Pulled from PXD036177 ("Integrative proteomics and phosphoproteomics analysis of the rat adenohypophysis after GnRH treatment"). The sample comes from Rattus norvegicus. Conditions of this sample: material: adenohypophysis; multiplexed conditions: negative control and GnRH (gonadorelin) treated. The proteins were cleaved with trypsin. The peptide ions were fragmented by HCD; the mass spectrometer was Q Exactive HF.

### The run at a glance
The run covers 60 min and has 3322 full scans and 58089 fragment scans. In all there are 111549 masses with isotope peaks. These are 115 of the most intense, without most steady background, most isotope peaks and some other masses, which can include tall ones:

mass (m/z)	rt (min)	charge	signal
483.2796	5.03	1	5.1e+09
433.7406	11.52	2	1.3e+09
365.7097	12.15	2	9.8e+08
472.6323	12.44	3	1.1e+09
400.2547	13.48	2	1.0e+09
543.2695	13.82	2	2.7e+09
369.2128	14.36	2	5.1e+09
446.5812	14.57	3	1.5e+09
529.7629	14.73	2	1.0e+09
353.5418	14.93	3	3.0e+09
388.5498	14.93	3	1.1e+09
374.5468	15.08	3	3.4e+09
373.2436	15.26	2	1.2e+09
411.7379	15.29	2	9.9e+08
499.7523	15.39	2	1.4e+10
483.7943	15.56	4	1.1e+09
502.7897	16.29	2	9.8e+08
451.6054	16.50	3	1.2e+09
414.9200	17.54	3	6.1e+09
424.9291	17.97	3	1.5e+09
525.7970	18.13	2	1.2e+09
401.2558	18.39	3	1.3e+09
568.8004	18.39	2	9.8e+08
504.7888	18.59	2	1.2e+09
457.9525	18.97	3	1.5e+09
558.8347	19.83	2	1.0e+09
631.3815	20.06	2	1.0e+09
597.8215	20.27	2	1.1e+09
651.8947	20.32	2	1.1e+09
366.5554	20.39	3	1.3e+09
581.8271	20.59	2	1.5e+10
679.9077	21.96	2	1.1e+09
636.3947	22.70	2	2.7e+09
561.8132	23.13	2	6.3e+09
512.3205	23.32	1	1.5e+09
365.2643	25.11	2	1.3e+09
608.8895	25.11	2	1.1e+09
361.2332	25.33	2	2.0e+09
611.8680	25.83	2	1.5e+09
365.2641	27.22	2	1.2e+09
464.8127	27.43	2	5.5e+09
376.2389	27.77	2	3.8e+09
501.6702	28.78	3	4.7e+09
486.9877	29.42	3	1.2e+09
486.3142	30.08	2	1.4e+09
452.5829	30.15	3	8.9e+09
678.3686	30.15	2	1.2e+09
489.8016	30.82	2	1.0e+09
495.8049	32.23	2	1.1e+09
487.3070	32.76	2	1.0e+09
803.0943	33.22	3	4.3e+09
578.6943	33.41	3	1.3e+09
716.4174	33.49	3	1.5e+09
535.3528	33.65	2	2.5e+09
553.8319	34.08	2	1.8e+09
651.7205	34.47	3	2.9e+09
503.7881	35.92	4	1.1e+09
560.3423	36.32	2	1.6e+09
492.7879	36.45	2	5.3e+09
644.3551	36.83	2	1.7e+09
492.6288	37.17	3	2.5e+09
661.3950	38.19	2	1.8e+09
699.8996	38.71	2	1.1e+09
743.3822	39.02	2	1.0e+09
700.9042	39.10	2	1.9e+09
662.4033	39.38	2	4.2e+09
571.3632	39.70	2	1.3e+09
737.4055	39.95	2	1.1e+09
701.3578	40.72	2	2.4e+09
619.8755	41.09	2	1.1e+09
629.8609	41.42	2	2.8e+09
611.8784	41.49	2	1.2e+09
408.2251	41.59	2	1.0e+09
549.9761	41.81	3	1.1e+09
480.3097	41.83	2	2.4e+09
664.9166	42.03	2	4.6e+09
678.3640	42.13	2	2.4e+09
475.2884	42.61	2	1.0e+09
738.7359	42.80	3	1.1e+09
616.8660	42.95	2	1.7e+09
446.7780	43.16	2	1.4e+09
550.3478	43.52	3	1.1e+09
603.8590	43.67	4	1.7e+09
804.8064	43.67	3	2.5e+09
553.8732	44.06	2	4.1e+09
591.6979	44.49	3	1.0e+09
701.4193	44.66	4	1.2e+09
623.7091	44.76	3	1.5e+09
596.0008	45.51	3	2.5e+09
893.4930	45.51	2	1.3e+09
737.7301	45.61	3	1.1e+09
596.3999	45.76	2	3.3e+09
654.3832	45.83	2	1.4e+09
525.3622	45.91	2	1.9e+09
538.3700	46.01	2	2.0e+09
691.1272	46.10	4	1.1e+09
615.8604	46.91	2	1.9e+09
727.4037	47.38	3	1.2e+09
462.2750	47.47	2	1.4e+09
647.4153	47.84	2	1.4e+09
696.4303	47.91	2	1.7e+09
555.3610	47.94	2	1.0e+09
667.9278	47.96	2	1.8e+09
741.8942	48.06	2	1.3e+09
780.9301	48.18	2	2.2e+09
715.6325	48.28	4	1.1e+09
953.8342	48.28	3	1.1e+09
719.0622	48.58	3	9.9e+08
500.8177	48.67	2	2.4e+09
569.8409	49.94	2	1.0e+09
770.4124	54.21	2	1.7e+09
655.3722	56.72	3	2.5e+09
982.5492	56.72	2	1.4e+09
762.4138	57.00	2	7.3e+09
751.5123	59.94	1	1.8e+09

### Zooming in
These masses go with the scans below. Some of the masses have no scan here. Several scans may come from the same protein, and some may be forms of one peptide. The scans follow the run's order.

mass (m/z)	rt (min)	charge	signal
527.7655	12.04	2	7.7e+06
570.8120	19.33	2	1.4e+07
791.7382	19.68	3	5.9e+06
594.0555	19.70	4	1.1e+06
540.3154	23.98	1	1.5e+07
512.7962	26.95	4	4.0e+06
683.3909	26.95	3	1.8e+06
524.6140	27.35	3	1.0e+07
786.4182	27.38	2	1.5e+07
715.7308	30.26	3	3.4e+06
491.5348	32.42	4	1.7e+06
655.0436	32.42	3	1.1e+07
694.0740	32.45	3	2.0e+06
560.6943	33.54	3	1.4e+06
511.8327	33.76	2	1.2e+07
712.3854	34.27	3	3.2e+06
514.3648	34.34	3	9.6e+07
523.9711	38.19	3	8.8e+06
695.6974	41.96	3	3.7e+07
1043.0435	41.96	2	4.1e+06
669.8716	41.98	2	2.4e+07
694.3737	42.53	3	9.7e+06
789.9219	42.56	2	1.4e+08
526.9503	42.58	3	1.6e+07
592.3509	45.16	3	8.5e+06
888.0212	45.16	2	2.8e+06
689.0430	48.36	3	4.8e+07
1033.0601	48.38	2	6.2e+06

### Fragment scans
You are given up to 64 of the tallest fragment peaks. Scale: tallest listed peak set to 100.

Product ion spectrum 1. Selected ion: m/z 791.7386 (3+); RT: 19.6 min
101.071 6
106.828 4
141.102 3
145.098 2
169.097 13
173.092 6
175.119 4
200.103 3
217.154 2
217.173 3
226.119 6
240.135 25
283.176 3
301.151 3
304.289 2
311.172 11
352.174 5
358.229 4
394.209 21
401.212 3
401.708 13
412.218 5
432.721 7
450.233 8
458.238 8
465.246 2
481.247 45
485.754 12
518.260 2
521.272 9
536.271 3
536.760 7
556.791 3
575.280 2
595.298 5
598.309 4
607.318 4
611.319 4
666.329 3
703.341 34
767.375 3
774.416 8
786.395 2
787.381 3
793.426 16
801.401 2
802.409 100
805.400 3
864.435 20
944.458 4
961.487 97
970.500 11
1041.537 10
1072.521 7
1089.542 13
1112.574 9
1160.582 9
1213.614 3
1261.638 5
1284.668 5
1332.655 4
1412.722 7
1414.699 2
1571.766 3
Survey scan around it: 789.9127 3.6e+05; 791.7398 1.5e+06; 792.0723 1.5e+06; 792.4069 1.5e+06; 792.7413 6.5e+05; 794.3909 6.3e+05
Peak annotations: [(101.071, "imm Q"), (141.102, "PA-CO internal"), (145.098, "AT-CO internal"), (169.097, "PA internal"), (173.092, "AT internal"), (175.119, "y_1"), (200.103, "AQ internal"), (226.119, "QP internal"), (240.135, "PAA internal"), (301.151, "TAQ internal"), (311.172, "PAAA internal"), (358.229, "b_1"), (394.209, "AQPP internal"), (401.212, "y_3"), (412.218, "PAAAT internal"), (432.721, "y_8++"), (458.238, "y_4"), (481.247, "y_9++"), (518.260, "b_2"), (536.271, "y_10-H2O++"), (536.760, "y_10-NH3++"), (575.280, "b_3"), (595.298, "y_5"), (666.329, "y_6"), (703.341, "b_4"), (767.375, "y_7"), (774.416, "a_5"), (786.395, "y_16++"), (802.409, "b_5"), (864.435, "y_8"), (944.458, "y_9-NH3"), (961.487, "y_9"), (970.500, "b_7"), (1041.537, "b_8"), (1072.521, "y_10-NH3"), (1089.542, "y_10"), (1112.574, "b_9"), (1160.582, "y_11"), (1213.614, "b_10"), (1261.638, "y_12"), (1284.668, "b_11"), (1332.655, "y_13"), (1412.722, "b_12")]
Best hit: (+229.16)-QC(+57.02)GQVPAAATAQPPTAHGPER (0.99)
Source protein: BAG family molecular chaperone regulator 3 (Bag3, A6IA08)

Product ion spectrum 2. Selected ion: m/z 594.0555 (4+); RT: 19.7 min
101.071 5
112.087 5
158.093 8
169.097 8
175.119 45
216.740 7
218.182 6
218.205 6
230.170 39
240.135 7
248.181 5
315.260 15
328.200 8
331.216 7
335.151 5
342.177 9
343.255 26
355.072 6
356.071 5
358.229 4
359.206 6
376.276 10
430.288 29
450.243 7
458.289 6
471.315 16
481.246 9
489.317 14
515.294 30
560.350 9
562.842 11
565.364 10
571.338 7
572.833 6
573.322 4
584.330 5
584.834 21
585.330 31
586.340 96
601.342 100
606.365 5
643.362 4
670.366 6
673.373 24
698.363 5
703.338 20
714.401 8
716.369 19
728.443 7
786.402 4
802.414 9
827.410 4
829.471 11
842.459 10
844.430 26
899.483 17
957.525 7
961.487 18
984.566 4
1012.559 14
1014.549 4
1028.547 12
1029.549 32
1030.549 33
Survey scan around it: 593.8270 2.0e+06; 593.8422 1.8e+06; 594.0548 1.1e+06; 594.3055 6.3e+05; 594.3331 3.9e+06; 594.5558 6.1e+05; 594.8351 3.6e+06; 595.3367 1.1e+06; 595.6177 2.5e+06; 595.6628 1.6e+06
The same neutral mass as scan 1, at another charge and at about the same time. The peaks in common include that scan's b_1, b_4, b_5, y_1, y_9, y_9++ and y_16++.
Peak annotations: [(101.071, "imm Q"), (112.087, "imm R-NH3"), (158.093, "y_1-NH3"), (175.119, "y_1"), (230.170, "tag ion"), (358.229, "b_1"), (481.246, "y_9++"), (703.338, "b_4"), (786.402, "y_16++"), (802.414, "b_5"), (961.487, "y_9")]
Best hit: (+229.16)-QC(+57.02)GQVPAAATAQPPTAHGPER (0.90)
Source protein: BAG family molecular chaperone regulator 3 (Bag3, A6IA08)

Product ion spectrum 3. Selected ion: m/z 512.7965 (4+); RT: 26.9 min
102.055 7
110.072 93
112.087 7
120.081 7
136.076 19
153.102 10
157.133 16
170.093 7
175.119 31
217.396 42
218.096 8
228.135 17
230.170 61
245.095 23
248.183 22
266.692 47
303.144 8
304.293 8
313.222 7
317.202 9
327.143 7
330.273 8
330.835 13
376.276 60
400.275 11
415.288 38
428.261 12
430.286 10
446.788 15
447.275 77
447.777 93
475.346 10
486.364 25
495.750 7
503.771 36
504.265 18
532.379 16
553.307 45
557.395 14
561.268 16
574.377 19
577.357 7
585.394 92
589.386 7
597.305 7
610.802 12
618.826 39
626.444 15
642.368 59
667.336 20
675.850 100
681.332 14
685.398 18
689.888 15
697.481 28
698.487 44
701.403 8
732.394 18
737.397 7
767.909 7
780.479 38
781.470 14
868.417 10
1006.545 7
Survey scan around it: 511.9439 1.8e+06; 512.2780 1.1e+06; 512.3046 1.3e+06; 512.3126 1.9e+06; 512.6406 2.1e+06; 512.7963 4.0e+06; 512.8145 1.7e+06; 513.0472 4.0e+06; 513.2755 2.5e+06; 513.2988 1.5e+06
Peak annotations: [(102.055, "imm E"), (112.087, "imm R-NH3"), (175.119, "y_1"), (228.135, "GVA internal"), (230.170, "tag ion"), (266.692, "y_2++"), (330.273, "a_1"), (415.288, "b_2"), (486.364, "a_3"), (503.771, "y_6++"), (532.379, "y_2"), (553.307, "y_7++"), (557.395, "a_4"), (585.394, "b_4"), (618.826, "y_8++"), (667.336, "y_9-NH3++"), (675.850, "y_9++"), (732.394, "y_10++"), (767.909, "y_11++"), (1006.545, "y_6")]
Best hit: K(+229.16)GVAINMVTEEDK(+229.16)R (0.99)
Source protein: RNA helicase (Eif4a1, F7F7A6)

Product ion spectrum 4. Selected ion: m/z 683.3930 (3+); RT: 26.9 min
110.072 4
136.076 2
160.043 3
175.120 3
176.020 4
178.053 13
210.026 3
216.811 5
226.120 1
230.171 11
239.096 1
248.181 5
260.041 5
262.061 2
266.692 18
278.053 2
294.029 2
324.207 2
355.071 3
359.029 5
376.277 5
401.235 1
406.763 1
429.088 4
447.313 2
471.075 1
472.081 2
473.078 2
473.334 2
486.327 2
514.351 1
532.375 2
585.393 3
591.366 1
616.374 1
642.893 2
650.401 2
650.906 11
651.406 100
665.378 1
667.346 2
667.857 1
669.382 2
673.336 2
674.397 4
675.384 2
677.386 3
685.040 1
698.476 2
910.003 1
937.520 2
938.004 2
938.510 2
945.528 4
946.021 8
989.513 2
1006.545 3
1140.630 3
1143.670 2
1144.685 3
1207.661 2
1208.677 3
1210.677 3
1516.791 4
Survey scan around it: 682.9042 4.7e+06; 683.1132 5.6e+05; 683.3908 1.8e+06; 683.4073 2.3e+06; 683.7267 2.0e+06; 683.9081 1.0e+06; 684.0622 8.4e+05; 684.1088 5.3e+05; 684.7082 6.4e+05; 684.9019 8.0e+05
Same neutral mass as scan 3, in a different charge state and at about the same time. Recurring here: that scan's b_4, y_1, y_2, y_2++ and y_6.
Peak annotations: [(175.120, "y_1"), (230.171, "tag ion"), (266.692, "y_2++"), (324.207, "y_3++"), (406.763, "b_6++"), (514.351, "b_3"), (532.375, "y_2"), (585.393, "b_4"), (667.346, "y_9-NH3++"), (677.386, "parent-H2O+++"), (698.476, "b_5"), (937.520, "b_13++"), (989.513, "y_6-NH3"), (1006.545, "y_6"), (1143.670, "b_9"), (1516.791, "b_12")]
Best hit: K(+229.16)GVAINMVTEEDK(+229.16)R (0.55) / (+229.16)-KGVAINMVTEEDK(+229.16)R (0.35)
Source protein: RNA helicase (Eif4a1, F7F7A6)

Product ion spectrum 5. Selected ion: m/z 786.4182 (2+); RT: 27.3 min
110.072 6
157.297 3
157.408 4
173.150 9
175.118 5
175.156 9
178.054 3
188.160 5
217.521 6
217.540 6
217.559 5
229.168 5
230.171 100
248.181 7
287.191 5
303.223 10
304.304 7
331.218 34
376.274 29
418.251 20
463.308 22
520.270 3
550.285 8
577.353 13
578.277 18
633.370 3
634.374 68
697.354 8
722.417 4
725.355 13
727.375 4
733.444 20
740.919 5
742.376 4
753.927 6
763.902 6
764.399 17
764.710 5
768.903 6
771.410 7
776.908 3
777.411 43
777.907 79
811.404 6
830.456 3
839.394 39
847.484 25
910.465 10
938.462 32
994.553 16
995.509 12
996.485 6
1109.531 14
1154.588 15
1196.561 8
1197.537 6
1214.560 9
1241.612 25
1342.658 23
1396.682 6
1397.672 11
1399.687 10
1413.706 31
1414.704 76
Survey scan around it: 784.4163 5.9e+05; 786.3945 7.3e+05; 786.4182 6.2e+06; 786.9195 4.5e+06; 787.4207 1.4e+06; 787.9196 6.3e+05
Peak annotations: [(230.171, "tag ion"), (303.223, "a_1"), (331.218, "b_1"), (376.274, "y_1"), (418.251, "b_2"), (463.308, "y_2"), (550.285, "a_3"), (577.353, "y_3"), (578.277, "b_3"), (634.374, "y_4"), (697.354, "a_4"), (725.355, "b_4"), (733.444, "y_5"), (777.411, "parent-H2O++"), (777.907, "parent-NH3++"), (811.404, "a_5"), (830.456, "y_6-NH3"), (839.394, "b_5"), (847.484, "y_6"), (910.465, "a_6"), (938.462, "b_6"), (994.553, "y_7"), (1109.531, "b_8"), (1154.588, "y_8"), (1196.561, "b_9"), (1241.612, "y_9")]
Best hit: (+229.16)-TSC(+57.02)FNVGNSK(+229.16) (0.99)
Source protein: Similar to RIKEN cDNA 9330182L06 (Predicted), isoform CRA_a (Elapor2, A6K224)

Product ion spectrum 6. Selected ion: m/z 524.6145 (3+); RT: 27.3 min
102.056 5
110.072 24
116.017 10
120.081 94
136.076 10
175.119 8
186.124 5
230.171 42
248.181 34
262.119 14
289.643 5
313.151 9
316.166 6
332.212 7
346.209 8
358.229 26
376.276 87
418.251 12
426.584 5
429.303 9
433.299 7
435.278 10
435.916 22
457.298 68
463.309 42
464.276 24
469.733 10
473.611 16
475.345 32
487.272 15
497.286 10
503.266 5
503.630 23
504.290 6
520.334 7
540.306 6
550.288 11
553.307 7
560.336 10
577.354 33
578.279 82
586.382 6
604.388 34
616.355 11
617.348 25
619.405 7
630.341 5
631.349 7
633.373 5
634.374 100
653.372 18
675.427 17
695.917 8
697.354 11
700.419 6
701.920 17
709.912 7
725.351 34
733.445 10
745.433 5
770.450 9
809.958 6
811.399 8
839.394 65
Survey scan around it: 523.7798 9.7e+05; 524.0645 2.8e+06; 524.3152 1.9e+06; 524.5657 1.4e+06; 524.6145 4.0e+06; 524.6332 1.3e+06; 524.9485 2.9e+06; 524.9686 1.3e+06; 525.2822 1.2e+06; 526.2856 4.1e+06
Same neutral mass as scan 5, at another charge and at about the same time. The peaks in common include scan 5's b_3, b_4, b_5, y_1, y_2, y_3, y_4 and y_5.
Peak annotations: [(120.081, "imm F"), (230.171, "tag ion"), (262.119, "FN internal"), (376.276, "y_1"), (418.251, "b_2"), (463.309, "y_2"), (550.288, "a_3"), (577.354, "y_3"), (578.279, "b_3"), (617.348, "y_4-NH3"), (634.374, "y_4"), (697.354, "a_4"), (725.351, "b_4"), (733.445, "y_5"), (811.399, "a_5"), (839.394, "b_5")]
Best hit: (+229.16)-TSC(+57.02)FNVGNSK(+229.16) (0.99)
Source protein: Similar to RIKEN cDNA 9330182L06 (Predicted), isoform CRA_a (Elapor2, A6K224)

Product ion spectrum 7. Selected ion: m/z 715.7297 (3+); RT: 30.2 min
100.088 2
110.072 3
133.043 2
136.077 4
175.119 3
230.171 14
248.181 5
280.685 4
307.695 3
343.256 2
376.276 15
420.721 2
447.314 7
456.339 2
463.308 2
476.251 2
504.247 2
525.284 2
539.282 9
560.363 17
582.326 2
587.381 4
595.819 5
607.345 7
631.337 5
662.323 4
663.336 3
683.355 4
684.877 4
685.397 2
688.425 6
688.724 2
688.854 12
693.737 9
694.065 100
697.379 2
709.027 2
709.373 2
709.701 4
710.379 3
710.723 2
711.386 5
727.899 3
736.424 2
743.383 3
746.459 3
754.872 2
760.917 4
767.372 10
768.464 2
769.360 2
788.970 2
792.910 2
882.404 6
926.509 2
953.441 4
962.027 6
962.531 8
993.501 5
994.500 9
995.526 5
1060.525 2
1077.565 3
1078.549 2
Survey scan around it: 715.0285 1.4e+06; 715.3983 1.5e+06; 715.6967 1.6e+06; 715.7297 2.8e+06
Peak annotations: [(133.043, "imm C(cam)"), (230.171, "tag ion"), (280.685, "y_3++"), (376.276, "y_1"), (463.308, "y_2"), (476.251, "a_2"), (504.247, "b_2"), (560.363, "y_3"), (743.383, "b_12++"), (746.459, "y_5"), (792.910, "b_13++")]
Best hit: (+229.16)-C(+57.02)NPMRP(+15.99)GAGVISVPSK(+229.16) selected as M+1 (0.25) / (+229.16)-C(+57.02)NPM(+15.99)RPGAGVISVPSK(+229.16) selected as M+1 (0.25)
Source protein: Similar to RIKEN cDNA 9330182L06 (Predicted), isoform CRA_a (Elapor2, A6K224), if the peptide is right

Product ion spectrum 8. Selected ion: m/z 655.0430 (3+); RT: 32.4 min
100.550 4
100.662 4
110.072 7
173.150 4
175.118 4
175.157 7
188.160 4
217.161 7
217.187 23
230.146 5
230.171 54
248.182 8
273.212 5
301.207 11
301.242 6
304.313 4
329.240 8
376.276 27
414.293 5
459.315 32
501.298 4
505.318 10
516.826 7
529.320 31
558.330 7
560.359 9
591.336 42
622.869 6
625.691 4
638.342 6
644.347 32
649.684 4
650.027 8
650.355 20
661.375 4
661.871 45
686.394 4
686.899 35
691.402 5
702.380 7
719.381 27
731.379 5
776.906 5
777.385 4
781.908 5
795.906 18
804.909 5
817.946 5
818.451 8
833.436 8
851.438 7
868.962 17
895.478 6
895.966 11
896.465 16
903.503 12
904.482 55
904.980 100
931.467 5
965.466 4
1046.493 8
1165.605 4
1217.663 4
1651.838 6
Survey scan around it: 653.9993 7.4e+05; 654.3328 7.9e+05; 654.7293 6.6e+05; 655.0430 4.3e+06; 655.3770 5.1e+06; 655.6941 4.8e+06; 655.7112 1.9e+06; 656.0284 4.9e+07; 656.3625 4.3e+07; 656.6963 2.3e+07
Peak annotations: [(230.171, "tag ion"), (301.242, "a_1"), (329.240, "b_1"), (376.276, "y_1"), (459.315, "y_4++"), (516.826, "y_5++"), (560.359, "y_3"), (591.336, "b_3"), (686.899, "y_8++"), (702.380, "b_8++"), (817.946, "y_10++"), (818.451, "y_10++ 13C"), (931.467, "b_6"), (1046.493, "b_7")]
Best hit: (+229.16)-VFDPQN(+0.98)DK(+229.16)PSK(+229.16) (0.90) / (+229.16)-VFDPQ(+0.98)NDK(+229.16)PSK(+229.16) (0.10)
Source protein: Actin-related protein 2/3 complex subunit 3 (Arpc3, A0A9K3Y7C4)

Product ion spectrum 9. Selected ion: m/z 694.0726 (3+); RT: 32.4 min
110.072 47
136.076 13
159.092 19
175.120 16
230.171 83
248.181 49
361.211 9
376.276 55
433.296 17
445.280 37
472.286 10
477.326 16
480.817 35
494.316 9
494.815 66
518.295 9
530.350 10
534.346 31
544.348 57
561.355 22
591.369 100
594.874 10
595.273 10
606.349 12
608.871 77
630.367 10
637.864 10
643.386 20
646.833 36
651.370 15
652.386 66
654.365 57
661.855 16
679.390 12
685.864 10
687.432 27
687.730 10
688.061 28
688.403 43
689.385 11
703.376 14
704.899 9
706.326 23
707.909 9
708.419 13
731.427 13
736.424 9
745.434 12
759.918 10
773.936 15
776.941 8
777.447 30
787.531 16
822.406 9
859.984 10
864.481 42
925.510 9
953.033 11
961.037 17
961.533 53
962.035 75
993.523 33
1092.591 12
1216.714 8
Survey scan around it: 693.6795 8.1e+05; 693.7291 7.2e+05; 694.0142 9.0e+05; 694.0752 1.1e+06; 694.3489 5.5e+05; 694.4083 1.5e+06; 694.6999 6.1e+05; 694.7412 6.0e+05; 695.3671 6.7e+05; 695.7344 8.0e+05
Peak annotations: [(159.092, "imm W"), (230.171, "tag ion"), (376.276, "y_1"), (445.280, "b_4++"), (477.326, "y_2"), (494.815, "b_5++"), (534.346, "y_3"), (544.348, "b_6++"), (591.369, "y_4"), (608.871, "b_7++"), (643.386, "b_8-H2O++"), (652.386, "b_8++"), (688.403, "parent-NH3+++"), (736.424, "b_9-H2O++"), (773.936, "b_10++"), (777.447, "y_5"), (864.481, "y_6"), (993.523, "y_7"), (1092.591, "y_8")]
Best hit: (+229.16)-K(+229.16)STNVVESWGGTK(+229.16) (0.99)
Source protein: Similar to RIKEN cDNA 9330182L06 (Predicted), isoform CRA_a (Elapor2, A6K224)

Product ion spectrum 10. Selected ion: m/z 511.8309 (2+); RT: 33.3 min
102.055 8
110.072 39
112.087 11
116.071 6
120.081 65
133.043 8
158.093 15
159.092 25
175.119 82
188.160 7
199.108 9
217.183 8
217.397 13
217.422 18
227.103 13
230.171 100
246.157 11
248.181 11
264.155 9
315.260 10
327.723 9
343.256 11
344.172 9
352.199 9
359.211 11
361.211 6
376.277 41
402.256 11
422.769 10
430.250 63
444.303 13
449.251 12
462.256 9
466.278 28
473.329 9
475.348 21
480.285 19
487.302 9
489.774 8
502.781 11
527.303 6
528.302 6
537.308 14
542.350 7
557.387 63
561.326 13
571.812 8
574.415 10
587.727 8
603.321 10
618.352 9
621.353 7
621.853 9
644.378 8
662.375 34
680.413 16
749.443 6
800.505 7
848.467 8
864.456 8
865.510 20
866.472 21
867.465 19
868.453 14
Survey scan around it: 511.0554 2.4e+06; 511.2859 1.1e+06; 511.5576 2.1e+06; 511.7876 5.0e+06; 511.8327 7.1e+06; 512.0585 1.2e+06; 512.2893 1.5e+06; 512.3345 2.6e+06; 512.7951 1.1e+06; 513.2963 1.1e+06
Peak annotations: [(112.087, "imm R-NH3"), (158.093, "y_1-NH3"), (175.119, "y_1"), (230.171, "tag ion"), (315.260, "a_1"), (343.256, "b_1"), (352.199, "y_3-NH3"), (444.303, "b_2"), (449.251, "y_4-NH3"), (466.278, "y_4"), (557.387, "b_3"), (680.413, "y_6")]
Best hit: (+229.16)-LTLPPPR (0.45)
Source protein: Large ribosomal subunit protein mL51 (Mrpl51, A0ABK0LVP0), if the peptide is right

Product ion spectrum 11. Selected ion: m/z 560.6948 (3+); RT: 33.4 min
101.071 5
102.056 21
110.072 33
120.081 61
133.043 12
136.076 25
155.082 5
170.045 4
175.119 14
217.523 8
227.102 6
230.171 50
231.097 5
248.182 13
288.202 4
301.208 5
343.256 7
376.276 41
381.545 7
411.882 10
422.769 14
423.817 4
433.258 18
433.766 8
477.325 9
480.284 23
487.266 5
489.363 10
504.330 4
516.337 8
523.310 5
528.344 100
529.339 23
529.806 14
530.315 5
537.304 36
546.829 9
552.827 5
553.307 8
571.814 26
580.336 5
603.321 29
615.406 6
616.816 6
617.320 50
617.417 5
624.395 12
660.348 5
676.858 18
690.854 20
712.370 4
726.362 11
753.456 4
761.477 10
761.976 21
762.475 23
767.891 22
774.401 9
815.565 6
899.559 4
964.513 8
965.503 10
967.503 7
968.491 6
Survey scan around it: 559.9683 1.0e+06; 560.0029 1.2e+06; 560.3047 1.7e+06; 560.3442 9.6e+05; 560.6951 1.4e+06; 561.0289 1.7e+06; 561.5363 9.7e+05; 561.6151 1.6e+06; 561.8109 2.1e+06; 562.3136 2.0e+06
Peak annotations: [(101.071, "imm Q"), (136.076, "imm Y"), (230.171, "tag ion"), (376.276, "y_1"), (433.258, "b_3++"), (489.363, "y_2"), (546.829, "b_5++"), (815.565, "y_5")]
Best hit: (+229.16)-YK(+229.16)DVQVLK(+229.16) (0.90)
Source protein: Tetratricopeptide repeat protein 27 (Ttc27, D3ZTG2)

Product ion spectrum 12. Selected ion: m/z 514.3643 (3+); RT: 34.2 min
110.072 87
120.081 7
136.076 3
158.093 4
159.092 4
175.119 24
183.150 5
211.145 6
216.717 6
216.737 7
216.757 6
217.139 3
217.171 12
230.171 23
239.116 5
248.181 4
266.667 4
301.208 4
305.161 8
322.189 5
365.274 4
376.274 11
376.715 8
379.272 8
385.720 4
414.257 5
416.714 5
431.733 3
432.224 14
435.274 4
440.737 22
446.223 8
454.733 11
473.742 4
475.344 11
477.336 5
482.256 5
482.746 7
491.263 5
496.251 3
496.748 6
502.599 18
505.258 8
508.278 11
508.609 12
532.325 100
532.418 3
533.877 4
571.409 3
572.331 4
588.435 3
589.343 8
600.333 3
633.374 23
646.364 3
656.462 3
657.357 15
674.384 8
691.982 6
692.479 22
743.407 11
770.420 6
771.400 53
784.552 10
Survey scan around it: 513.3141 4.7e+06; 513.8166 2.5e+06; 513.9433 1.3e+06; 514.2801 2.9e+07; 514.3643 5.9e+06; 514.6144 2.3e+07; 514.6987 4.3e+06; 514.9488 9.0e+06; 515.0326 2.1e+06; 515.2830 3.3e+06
Peak annotations: [(230.171, "tag ion"), (301.208, "b_1"), (376.274, "y_1"), (379.272, "b_3++"), (475.344, "y_2"), (477.336, "b_5++"), (533.877, "b_6++"), (571.409, "y_6++"), (588.435, "y_3"), (784.552, "y_5")]
Best hit: (+229.16)-AVK(+229.16)PVLVK(+229.16) (0.90)
Source protein: Similar to RIKEN cDNA 9330182L06 (Predicted), isoform CRA_a (Elapor2, A6K224)

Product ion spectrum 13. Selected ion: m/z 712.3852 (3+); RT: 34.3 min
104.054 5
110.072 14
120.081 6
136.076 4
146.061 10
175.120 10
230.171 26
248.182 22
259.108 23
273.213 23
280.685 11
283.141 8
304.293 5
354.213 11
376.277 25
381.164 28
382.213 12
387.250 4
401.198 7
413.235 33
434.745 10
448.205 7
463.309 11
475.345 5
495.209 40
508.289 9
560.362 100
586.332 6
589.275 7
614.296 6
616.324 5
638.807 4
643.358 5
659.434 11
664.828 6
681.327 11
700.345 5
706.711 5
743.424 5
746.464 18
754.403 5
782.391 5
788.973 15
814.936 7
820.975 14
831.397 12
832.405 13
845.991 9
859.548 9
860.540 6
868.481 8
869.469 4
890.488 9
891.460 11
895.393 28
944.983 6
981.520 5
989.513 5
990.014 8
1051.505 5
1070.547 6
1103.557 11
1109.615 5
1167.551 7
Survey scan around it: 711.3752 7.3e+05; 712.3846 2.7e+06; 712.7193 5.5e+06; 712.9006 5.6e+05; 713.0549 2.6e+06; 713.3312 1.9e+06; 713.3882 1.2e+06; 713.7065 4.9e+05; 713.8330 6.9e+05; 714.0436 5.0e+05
Peak annotations: [(104.054, "imm M"), (230.171, "tag ion"), (280.685, "y_3++"), (283.141, "PGAG internal"), (376.277, "y_1"), (381.164, "b_1"), (382.213, "PGAGV internal"), (401.198, "PM(+15.99)R internal"), (448.205, "b_5++"), (463.309, "y_2"), (495.209, "b_2"), (560.362, "y_3"), (589.275, "b_9++"), (638.807, "b_10++"), (659.434, "y_4"), (706.711, "parent-NH3+++"), (746.464, "y_5"), (788.973, "y_14-CH4SO++"), (820.975, "y_14++"), (831.397, "b_5-CH4SO"), (859.548, "y_6"), (895.393, "b_5")]
Best hit: (+229.16)-C(+47.98)NPM(+15.99)RPGAGVISVPSK(+229.16) (0.65) / (+229.16)-C(+47.98)NP(+15.99)MRPGAGVISVPSK(+229.16) (0.20)
Source protein: Similar to RIKEN cDNA 9330182L06 (Predicted), isoform CRA_a (Elapor2, A6K224)

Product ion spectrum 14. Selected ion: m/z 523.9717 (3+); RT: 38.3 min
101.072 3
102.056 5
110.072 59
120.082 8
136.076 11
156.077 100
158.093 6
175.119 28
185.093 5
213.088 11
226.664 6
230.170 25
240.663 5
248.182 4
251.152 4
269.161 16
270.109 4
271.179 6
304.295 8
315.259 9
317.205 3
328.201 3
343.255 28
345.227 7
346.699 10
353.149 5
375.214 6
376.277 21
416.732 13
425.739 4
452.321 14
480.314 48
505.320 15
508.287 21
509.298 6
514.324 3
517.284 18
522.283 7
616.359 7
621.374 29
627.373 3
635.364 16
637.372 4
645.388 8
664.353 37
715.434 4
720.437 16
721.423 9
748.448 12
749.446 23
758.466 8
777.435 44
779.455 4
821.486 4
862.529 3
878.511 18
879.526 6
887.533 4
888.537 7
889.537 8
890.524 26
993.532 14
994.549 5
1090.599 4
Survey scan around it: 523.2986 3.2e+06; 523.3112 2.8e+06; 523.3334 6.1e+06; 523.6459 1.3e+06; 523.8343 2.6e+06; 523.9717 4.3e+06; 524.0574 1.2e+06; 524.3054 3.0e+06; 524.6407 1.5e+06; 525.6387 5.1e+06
Peak annotations: [(110.072, "imm H"), (136.076, "imm Y"), (158.093, "y_1-NH3"), (175.119, "y_1"), (185.093, "PD-CO internal"), (213.088, "PD internal"), (230.170, "tag ion"), (240.663, "b_2++"), (270.109, "PDG internal"), (271.179, "y_2-NH3"), (315.259, "a_1"), (328.201, "y_3-NH3"), (343.255, "b_1"), (345.227, "y_3"), (346.699, "b_4++"), (375.214, "b_5++"), (416.732, "b_6-H2O++"), (425.739, "b_6++"), (452.321, "a_2"), (480.314, "b_2"), (508.287, "y_4"), (621.374, "y_5"), (720.437, "y_6"), (821.486, "y_7"), (878.511, "y_8"), (993.532, "y_9"), (1090.599, "y_10")]
Best hit: (+229.16)-LHPDGTVLYGLR (0.99)
Source protein: Gamma-aminobutyric acid receptor subunit beta-1 (Gabrb1, P15431) (or a close relative)

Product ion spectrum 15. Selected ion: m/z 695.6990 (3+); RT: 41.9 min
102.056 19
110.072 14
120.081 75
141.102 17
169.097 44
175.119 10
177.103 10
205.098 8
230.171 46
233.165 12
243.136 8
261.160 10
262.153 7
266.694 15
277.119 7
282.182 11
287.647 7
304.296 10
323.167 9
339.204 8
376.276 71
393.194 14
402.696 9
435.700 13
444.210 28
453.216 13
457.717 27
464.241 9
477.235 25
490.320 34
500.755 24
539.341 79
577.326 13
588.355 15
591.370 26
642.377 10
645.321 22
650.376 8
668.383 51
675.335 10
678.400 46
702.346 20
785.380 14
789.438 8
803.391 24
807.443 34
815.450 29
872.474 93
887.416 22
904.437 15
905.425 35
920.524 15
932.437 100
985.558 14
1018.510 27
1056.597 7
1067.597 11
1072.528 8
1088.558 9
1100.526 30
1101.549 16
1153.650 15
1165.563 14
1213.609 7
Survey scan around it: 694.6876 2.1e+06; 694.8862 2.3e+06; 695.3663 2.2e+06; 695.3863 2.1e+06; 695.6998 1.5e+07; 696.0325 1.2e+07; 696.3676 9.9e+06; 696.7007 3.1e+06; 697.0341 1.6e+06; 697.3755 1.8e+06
Peak annotations: [(102.056, "imm E"), (120.081, "imm F"), (141.102, "PA-CO internal"), (169.097, "PA internal"), (177.103, "GF-CO internal"), (205.098, "GF internal"), (230.171, "tag ion"), (277.119, "FE internal"), (282.182, "PAL internal"), (339.204, "PALG internal"), (376.276, "y_1"), (477.235, "b_2"), (539.341, "y_2"), (577.326, "y_8++"), (645.321, "b_4"), (650.376, "y_3-H2O"), (668.383, "y_3"), (702.346, "b_5"), (785.380, "b_6-H2O"), (803.391, "b_6"), (815.450, "y_4"), (872.474, "y_5"), (904.437, "a_7"), (932.437, "b_7"), (985.558, "y_6"), (1056.597, "y_7"), (1072.528, "a_9"), (1100.526, "b_9"), (1153.650, "y_8"), (1213.609, "b_10")]
Best hit: (+229.16)-SC(+57.02)PAGTEPALGFEYK(+229.16) (0.99)
Source protein: Similar to RIKEN cDNA 9330182L06 (Predicted), isoform CRA_a (Elapor2, A6K224)

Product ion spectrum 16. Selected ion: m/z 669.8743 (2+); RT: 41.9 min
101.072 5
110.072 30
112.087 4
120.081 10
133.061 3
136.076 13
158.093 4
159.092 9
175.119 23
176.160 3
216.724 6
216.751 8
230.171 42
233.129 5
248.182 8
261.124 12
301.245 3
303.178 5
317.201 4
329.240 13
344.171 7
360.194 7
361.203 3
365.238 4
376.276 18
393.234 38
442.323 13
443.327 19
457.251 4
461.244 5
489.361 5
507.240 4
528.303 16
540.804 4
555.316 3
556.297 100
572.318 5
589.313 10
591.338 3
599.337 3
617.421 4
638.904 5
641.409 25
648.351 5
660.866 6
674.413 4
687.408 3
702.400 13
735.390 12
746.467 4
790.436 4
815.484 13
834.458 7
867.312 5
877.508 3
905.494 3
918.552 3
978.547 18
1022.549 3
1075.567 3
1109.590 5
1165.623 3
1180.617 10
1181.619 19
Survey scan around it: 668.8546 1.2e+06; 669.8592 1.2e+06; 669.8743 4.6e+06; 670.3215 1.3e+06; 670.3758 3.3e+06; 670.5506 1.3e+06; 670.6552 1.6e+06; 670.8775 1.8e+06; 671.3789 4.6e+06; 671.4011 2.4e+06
Peak annotations: [(112.087, "imm R-NH3"), (136.076, "imm Y"), (158.093, "y_1-NH3"), (159.092, "imm W"), (175.119, "y_1"), (230.171, "tag ion"), (317.201, "b_1"), (344.171, "y_2-NH3"), (361.203, "y_2"), (507.240, "y_3-NH3"), (589.313, "b_4"), (660.866, "parent-H2O++"), (702.400, "b_5"), (815.484, "b_6"), (978.547, "b_7"), (1022.549, "y_8")]
Best hit: (+229.16)-SGTNILYWR (0.99)
Source protein: Similar to RIKEN cDNA 9330182L06 (Predicted), isoform CRA_a (Elapor2, A6K224)

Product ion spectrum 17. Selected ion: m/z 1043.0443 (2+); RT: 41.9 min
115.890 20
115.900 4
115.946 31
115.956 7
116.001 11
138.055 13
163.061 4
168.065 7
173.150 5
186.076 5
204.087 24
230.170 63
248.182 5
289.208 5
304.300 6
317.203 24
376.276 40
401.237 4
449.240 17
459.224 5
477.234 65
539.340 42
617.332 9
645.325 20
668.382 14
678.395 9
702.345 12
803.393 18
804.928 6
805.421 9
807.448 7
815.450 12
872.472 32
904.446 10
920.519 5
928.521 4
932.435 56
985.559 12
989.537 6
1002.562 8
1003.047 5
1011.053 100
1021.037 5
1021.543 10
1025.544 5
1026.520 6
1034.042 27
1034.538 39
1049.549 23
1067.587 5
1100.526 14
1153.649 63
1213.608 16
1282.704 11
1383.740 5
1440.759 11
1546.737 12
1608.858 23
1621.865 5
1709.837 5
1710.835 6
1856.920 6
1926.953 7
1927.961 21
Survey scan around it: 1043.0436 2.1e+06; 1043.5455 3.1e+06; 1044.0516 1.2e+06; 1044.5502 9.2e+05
Same neutral mass as scan 15, in a different charge state and at about the same time. The peaks in common include that scan's b_10, y_1, y_2, y_3, y_4, y_5, y_6 and y_8.
Peak annotations: [(230.170, "tag ion"), (289.208, "a_1"), (317.203, "b_1"), (376.276, "y_1"), (449.240, "a_2"), (459.224, "b_2-H2O"), (477.234, "b_2"), (539.340, "y_2"), (617.332, "a_4"), (645.325, "b_4"), (668.382, "y_3"), (702.345, "b_5"), (803.393, "b_6"), (804.928, "y_13++"), (815.450, "y_4"), (872.472, "y_5"), (904.446, "a_7"), (932.435, "b_7"), (985.559, "y_6"), (1034.042, "parent-H2O++"), (1034.538, "parent-H2O++ 13C"), (1100.526, "b_9"), (1153.649, "y_8"), (1213.608, "b_10"), (1383.740, "y_10"), (1440.759, "y_11"), (1546.737, "b_13"), (1608.858, "y_13")]
Best hit: (+229.16)-SC(+57.02)PAGTEPALGFEYK(+229.16) (0.99)
Source protein: Similar to RIKEN cDNA 9330182L06 (Predicted), isoform CRA_a (Elapor2, A6K224)

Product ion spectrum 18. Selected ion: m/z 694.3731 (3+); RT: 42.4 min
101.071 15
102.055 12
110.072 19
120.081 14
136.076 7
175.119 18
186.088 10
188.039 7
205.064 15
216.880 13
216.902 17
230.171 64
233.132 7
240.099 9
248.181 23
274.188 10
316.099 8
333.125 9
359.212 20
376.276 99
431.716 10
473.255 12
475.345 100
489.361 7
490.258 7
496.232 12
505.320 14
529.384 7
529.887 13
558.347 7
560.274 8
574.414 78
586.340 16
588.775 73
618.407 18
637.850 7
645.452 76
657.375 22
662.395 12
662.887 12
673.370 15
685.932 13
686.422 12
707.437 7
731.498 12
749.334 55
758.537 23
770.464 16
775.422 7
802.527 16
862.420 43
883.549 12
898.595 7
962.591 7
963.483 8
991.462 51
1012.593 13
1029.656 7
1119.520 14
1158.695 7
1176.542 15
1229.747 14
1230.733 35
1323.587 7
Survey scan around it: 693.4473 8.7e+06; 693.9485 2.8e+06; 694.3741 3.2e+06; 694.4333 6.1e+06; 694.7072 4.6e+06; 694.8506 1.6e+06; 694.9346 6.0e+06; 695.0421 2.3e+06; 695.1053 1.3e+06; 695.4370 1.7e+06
Peak annotations: [(101.071, "imm Q"), (102.055, "imm E"), (186.088, "QG internal"), (205.064, "GM(+15.99) internal"), (230.171, "tag ion"), (333.125, "QGM(+15.99) internal"), (359.212, "b_1"), (376.276, "y_1"), (475.345, "y_2"), (490.258, "b_2"), (574.414, "y_3"), (645.452, "y_4"), (749.334, "b_5"), (758.537, "y_5"), (862.420, "b_6"), (898.595, "y_7-CH4SO"), (962.591, "y_7"), (991.462, "b_7"), (1119.520, "b_8"), (1176.542, "b_9"), (1323.587, "b_10")]
Best hit: (+229.16)-EMSGDLEQGM(+15.99)LAVVK(+229.16) (0.99)
Source protein: Annexin (Anxa11, F7FLB7)
Likely also present: (+229.16)-ENLAILEK(+229.16) (2+), giving b_2 473.255, y_2 505.320, b_3 586.340, y_3 618.407, b_4 657.375, b_5 770.464, y_5 802.527, b_6 883.549, b_7 1012.593, y_7 1029.656

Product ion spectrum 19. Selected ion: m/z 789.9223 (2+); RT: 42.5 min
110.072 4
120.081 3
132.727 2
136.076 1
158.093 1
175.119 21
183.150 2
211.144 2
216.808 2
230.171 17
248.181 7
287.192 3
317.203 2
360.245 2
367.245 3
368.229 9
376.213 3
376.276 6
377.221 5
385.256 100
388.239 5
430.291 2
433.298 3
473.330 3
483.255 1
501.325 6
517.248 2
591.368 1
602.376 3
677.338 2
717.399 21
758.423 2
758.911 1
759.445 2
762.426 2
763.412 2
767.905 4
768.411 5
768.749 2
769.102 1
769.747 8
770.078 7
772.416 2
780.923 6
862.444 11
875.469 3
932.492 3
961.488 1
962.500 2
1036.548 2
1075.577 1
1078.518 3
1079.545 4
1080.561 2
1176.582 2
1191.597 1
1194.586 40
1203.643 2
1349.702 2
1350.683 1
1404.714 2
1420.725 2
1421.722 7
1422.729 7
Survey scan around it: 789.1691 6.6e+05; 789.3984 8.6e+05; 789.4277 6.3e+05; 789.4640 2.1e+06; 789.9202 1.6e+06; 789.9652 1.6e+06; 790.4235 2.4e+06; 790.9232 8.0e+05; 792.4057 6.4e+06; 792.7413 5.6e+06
Peak annotations: [(120.081, "imm F"), (158.093, "y_1-NH3"), (175.119, "y_1"), (183.150, "PL-CO internal"), (211.144, "PL internal"), (230.171, "tag ion"), (287.192, "b_1"), (360.245, "a_2"), (367.245, "y_3-H2O"), (368.229, "y_3-NH3"), (385.256, "y_3"), (388.239, "b_2"), (473.330, "a_3"), (483.255, "y_4-NH3"), (501.325, "b_3"), (602.376, "b_4"), (717.399, "b_5"), (780.923, "parent-H2O++"), (862.444, "y_8"), (875.469, "b_7"), (932.492, "b_8"), (1078.518, "y_10"), (1176.582, "b_10-H2O"), (1191.597, "y_11"), (1194.586, "b_10"), (1404.714, "b_12")]
Best hit: (+229.16)-GTITDASGFDPLR (0.99)
Source protein: Annexin (Anxa11, F7FLB7)

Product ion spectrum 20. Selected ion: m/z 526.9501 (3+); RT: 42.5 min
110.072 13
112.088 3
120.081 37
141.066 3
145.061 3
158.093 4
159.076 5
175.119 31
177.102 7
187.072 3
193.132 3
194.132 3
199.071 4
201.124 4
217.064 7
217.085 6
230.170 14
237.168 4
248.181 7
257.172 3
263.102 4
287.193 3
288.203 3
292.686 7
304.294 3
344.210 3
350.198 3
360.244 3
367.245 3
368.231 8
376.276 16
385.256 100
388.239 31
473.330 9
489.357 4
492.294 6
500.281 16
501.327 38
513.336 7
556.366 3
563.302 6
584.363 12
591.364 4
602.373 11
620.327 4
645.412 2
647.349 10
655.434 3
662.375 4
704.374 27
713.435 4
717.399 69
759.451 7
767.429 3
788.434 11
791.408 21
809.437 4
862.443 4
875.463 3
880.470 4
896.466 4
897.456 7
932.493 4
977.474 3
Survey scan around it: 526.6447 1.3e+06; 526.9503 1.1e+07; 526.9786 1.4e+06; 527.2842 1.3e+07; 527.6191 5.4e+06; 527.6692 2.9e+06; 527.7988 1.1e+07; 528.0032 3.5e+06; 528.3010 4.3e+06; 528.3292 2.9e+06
The same neutral mass as scan 19, at another charge and at about the same time. Shared peaks include that scan's b_3, b_4, b_5, b_7, b_8, y_1, y_3 and y_8.
Peak annotations: [(112.088, "imm R-NH3"), (120.081, "imm F"), (141.066, "AS-H2O internal"), (145.061, "SG internal"), (158.093, "y_1-NH3"), (159.076, "AS internal"), (175.119, "y_1"), (187.072, "DA internal"), (193.132, "y_3++"), (230.170, "tag ion"), (263.102, "FD internal"), (287.193, "b_1"), (288.203, "y_2"), (360.244, "a_2"), (367.245, "y_3-H2O"), (368.231, "y_3-NH3"), (385.256, "y_3"), (388.239, "b_2"), (473.330, "a_3"), (500.281, "y_4"), (501.327, "b_3"), (584.363, "b_4-H2O"), (602.373, "b_4"), (647.349, "y_5"), (704.374, "y_6"), (717.399, "b_5"), (788.434, "b_6"), (791.408, "y_7"), (862.443, "y_8"), (875.463, "b_7"), (932.493, "b_8"), (977.474, "y_9")]
Best hit: (+229.16)-GTITDASGFDPLR (0.99)
Source protein: Annexin (Anxa11, F7FLB7)

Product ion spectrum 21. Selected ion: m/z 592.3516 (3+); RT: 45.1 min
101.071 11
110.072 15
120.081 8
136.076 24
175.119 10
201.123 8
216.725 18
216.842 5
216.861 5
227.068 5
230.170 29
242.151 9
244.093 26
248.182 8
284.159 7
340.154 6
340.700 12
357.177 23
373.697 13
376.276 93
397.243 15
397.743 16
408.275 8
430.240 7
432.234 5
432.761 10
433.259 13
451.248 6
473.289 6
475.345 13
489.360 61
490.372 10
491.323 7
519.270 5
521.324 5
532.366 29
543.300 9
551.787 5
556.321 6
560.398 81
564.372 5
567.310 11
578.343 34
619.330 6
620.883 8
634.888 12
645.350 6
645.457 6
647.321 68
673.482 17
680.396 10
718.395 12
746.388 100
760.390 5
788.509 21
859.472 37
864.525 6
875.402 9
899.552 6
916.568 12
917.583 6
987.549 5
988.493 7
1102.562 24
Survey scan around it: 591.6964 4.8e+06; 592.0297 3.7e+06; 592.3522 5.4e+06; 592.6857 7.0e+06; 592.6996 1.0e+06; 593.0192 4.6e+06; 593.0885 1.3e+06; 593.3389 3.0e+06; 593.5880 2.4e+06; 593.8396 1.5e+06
Peak annotations: [(101.071, "imm Q"), (230.170, "tag ion"), (242.151, "IQ internal"), (244.093, "QD internal"), (357.177, "IQD internal"), (376.276, "y_1"), (432.234, "b_2"), (489.360, "y_2"), (560.398, "y_3"), (619.330, "a_4"), (647.321, "b_4"), (673.482, "y_4"), (718.395, "a_5"), (746.388, "b_5"), (788.509, "y_5"), (859.472, "b_6"), (916.568, "y_6"), (1102.562, "b_8")]
Best hit: (+229.16)-SDSQVIQDIALK(+229.16) (0.99)
Source protein: DENN domain containing 10 (Dennd10, A0ABK0LUV8)

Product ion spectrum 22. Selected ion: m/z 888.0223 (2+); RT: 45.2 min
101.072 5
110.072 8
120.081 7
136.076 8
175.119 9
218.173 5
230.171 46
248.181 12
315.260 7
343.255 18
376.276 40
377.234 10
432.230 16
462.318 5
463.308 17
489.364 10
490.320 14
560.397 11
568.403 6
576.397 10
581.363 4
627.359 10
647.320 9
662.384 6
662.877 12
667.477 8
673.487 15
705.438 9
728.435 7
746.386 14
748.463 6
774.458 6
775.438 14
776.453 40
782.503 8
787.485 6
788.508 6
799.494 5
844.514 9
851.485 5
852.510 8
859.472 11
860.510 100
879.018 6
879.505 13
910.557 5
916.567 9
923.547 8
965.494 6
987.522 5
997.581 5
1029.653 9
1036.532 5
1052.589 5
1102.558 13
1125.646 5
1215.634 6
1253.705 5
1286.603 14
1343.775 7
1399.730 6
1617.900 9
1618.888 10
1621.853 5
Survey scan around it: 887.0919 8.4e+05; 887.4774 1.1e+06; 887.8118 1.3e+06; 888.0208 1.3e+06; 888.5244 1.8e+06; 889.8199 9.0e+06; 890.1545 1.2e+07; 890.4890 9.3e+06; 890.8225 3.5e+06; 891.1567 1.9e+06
Same neutral mass as scan 21, in a different charge state and at about the same time. The peaks in common include scan 21's b_6, b_8, y_1, y_2, y_3, y_4, y_5 and y_6.
Peak annotations: [(101.072, "imm Q"), (230.171, "tag ion"), (376.276, "y_1"), (432.230, "b_2"), (489.364, "y_2"), (560.397, "y_3"), (647.320, "b_4"), (673.487, "y_4"), (746.386, "b_5"), (788.508, "y_5"), (859.472, "b_6"), (879.018, "parent-H2O++"), (879.505, "parent-NH3++"), (916.567, "y_6"), (987.522, "b_7"), (1029.653, "y_7"), (1102.558, "b_8"), (1215.634, "b_9")]
Best hit: (+229.16)-SDSQVIQDIALK(+229.16) (0.99)
Source protein: DENN domain containing 10 (Dennd10, A0ABK0LUV8)

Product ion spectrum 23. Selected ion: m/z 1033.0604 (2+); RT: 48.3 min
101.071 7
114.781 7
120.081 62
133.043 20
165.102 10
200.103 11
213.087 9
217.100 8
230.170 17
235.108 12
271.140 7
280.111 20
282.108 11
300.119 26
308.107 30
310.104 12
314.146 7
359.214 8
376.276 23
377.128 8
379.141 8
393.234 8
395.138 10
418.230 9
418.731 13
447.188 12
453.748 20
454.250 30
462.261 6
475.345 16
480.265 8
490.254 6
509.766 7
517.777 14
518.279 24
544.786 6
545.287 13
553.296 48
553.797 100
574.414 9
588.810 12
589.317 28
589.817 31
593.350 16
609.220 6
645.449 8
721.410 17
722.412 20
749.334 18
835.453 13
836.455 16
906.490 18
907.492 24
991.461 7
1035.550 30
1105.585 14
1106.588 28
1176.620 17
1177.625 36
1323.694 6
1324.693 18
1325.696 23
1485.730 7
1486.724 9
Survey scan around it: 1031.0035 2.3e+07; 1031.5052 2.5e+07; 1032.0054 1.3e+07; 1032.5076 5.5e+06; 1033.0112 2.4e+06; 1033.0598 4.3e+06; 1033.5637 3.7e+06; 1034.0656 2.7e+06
Compared with scan 18, this peptide measures about 15.99 Da lighter. The peaks in common include scan 18's b_1, b_2, b_5, b_7, y_1, y_2, y_3 and y_4.
Peak annotations: [(101.071, "imm Q"), (230.170, "tag ion"), (359.214, "b_1"), (376.276, "y_1"), (462.261, "a_2"), (475.345, "y_2"), (490.254, "b_2"), (574.414, "y_3"), (593.350, "y_9-H2O++"), (645.449, "y_4"), (749.334, "b_5"), (991.461, "b_7")]
Best hit: (+229.16)-EMSGDLEQGMLAVVK(+229.16) (0.90)
Source protein: Annexin (Anxa11, F7FLB7)

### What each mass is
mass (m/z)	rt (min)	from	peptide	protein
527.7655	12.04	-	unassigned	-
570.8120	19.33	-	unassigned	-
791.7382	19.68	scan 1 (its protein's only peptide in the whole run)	(+229.16)-QC(+57.02)GQVPAAATAQPPTAHGPER	Bag3 (rests on one peptide)
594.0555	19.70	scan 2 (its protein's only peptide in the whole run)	(+229.16)-QC(+57.02)GQVPAAATAQPPTAHGPER	Bag3 (rests on one peptide)
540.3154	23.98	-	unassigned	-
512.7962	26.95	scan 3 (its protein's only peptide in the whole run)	K(+229.16)GVAINMVTEEDK(+229.16)R	Eif4a1 (rests on one peptide)
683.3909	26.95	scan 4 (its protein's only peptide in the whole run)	K(+229.16)GVAINMVTEEDK(+229.16)R (site uncertain)	Eif4a1 (rests on one peptide)
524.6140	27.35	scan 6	(+229.16)-TSC(+57.02)FNVGNSK(+229.16)	Elapor2
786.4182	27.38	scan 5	(+229.16)-TSC(+57.02)FNVGNSK(+229.16)	Elapor2
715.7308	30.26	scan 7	(+229.16)-C(+57.02)NPMRP(+15.99)GAGVISVPSK(+229.16) selected as M+1 (only a guess)	Elapor2, if the peptide is right
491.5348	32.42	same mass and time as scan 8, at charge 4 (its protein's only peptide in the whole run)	(+229.16)-VFDPQN(+0.98)DK(+229.16)PSK(+229.16) (site uncertain)	Arpc3 (rests on one peptide)
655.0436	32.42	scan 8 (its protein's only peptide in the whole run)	(+229.16)-VFDPQN(+0.98)DK(+229.16)PSK(+229.16) (site uncertain)	Arpc3 (rests on one peptide)
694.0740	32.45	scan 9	(+229.16)-K(+229.16)STNVVESWGGTK(+229.16)	Elapor2
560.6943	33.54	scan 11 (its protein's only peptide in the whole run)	(+229.16)-YK(+229.16)DVQVLK(+229.16)	Ttc27 (rests on one peptide)
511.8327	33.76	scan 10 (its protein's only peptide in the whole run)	(+229.16)-LTLPPPR (only a guess)	Mrpl51, if the peptide is right (rests on one peptide)
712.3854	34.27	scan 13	(+229.16)-C(+47.98)NPM(+15.99)RPGAGVISVPSK(+229.16) (site uncertain)	Elapor2
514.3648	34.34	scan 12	(+229.16)-AVK(+229.16)PVLVK(+229.16)	Elapor2
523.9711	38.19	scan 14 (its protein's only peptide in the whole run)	(+229.16)-LHPDGTVLYGLR	Gabrb1 (or a close relative) (rests on one peptide)
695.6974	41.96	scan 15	(+229.16)-SC(+57.02)PAGTEPALGFEYK(+229.16)	Elapor2
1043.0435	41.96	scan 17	(+229.16)-SC(+57.02)PAGTEPALGFEYK(+229.16)	Elapor2
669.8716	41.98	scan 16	(+229.16)-SGTNILYWR	Elapor2
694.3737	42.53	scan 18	(+229.16)-EMSGDLEQGM(+15.99)LAVVK(+229.16)	Anxa11
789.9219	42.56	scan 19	(+229.16)-GTITDASGFDPLR	Anxa11
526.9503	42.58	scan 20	(+229.16)-GTITDASGFDPLR	Anxa11
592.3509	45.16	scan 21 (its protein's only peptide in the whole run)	(+229.16)-SDSQVIQDIALK(+229.16)	Dennd10 (rests on one peptide)
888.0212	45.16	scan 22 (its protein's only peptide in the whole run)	(+229.16)-SDSQVIQDIALK(+229.16)	Dennd10 (rests on one peptide)
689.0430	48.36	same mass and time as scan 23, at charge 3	(+229.16)-EMSGDLEQGMLAVVK(+229.16)	Anxa11
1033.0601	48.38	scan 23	(+229.16)-EMSGDLEQGMLAVVK(+229.16)	Anxa11

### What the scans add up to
- Scans 5, 6, 9, 12, 13, 15, 16 and 17: 6 peptides of Similar to RIKEN cDNA 9330182L06 (Predicted), isoform CRA_a (Elapor2, A6K224). These scans cover residues 251-259, 269-276, 426-440, 451-460, 535-547 and 837-852 of its 1027 residues. Scan 7 may belong here too.
- Scans 18, 19, 20 and 23: 2 peptides of Annexin (Anxa11, F7FLB7). These scans cover residues 293-305 and 514-528 of its 606 residues.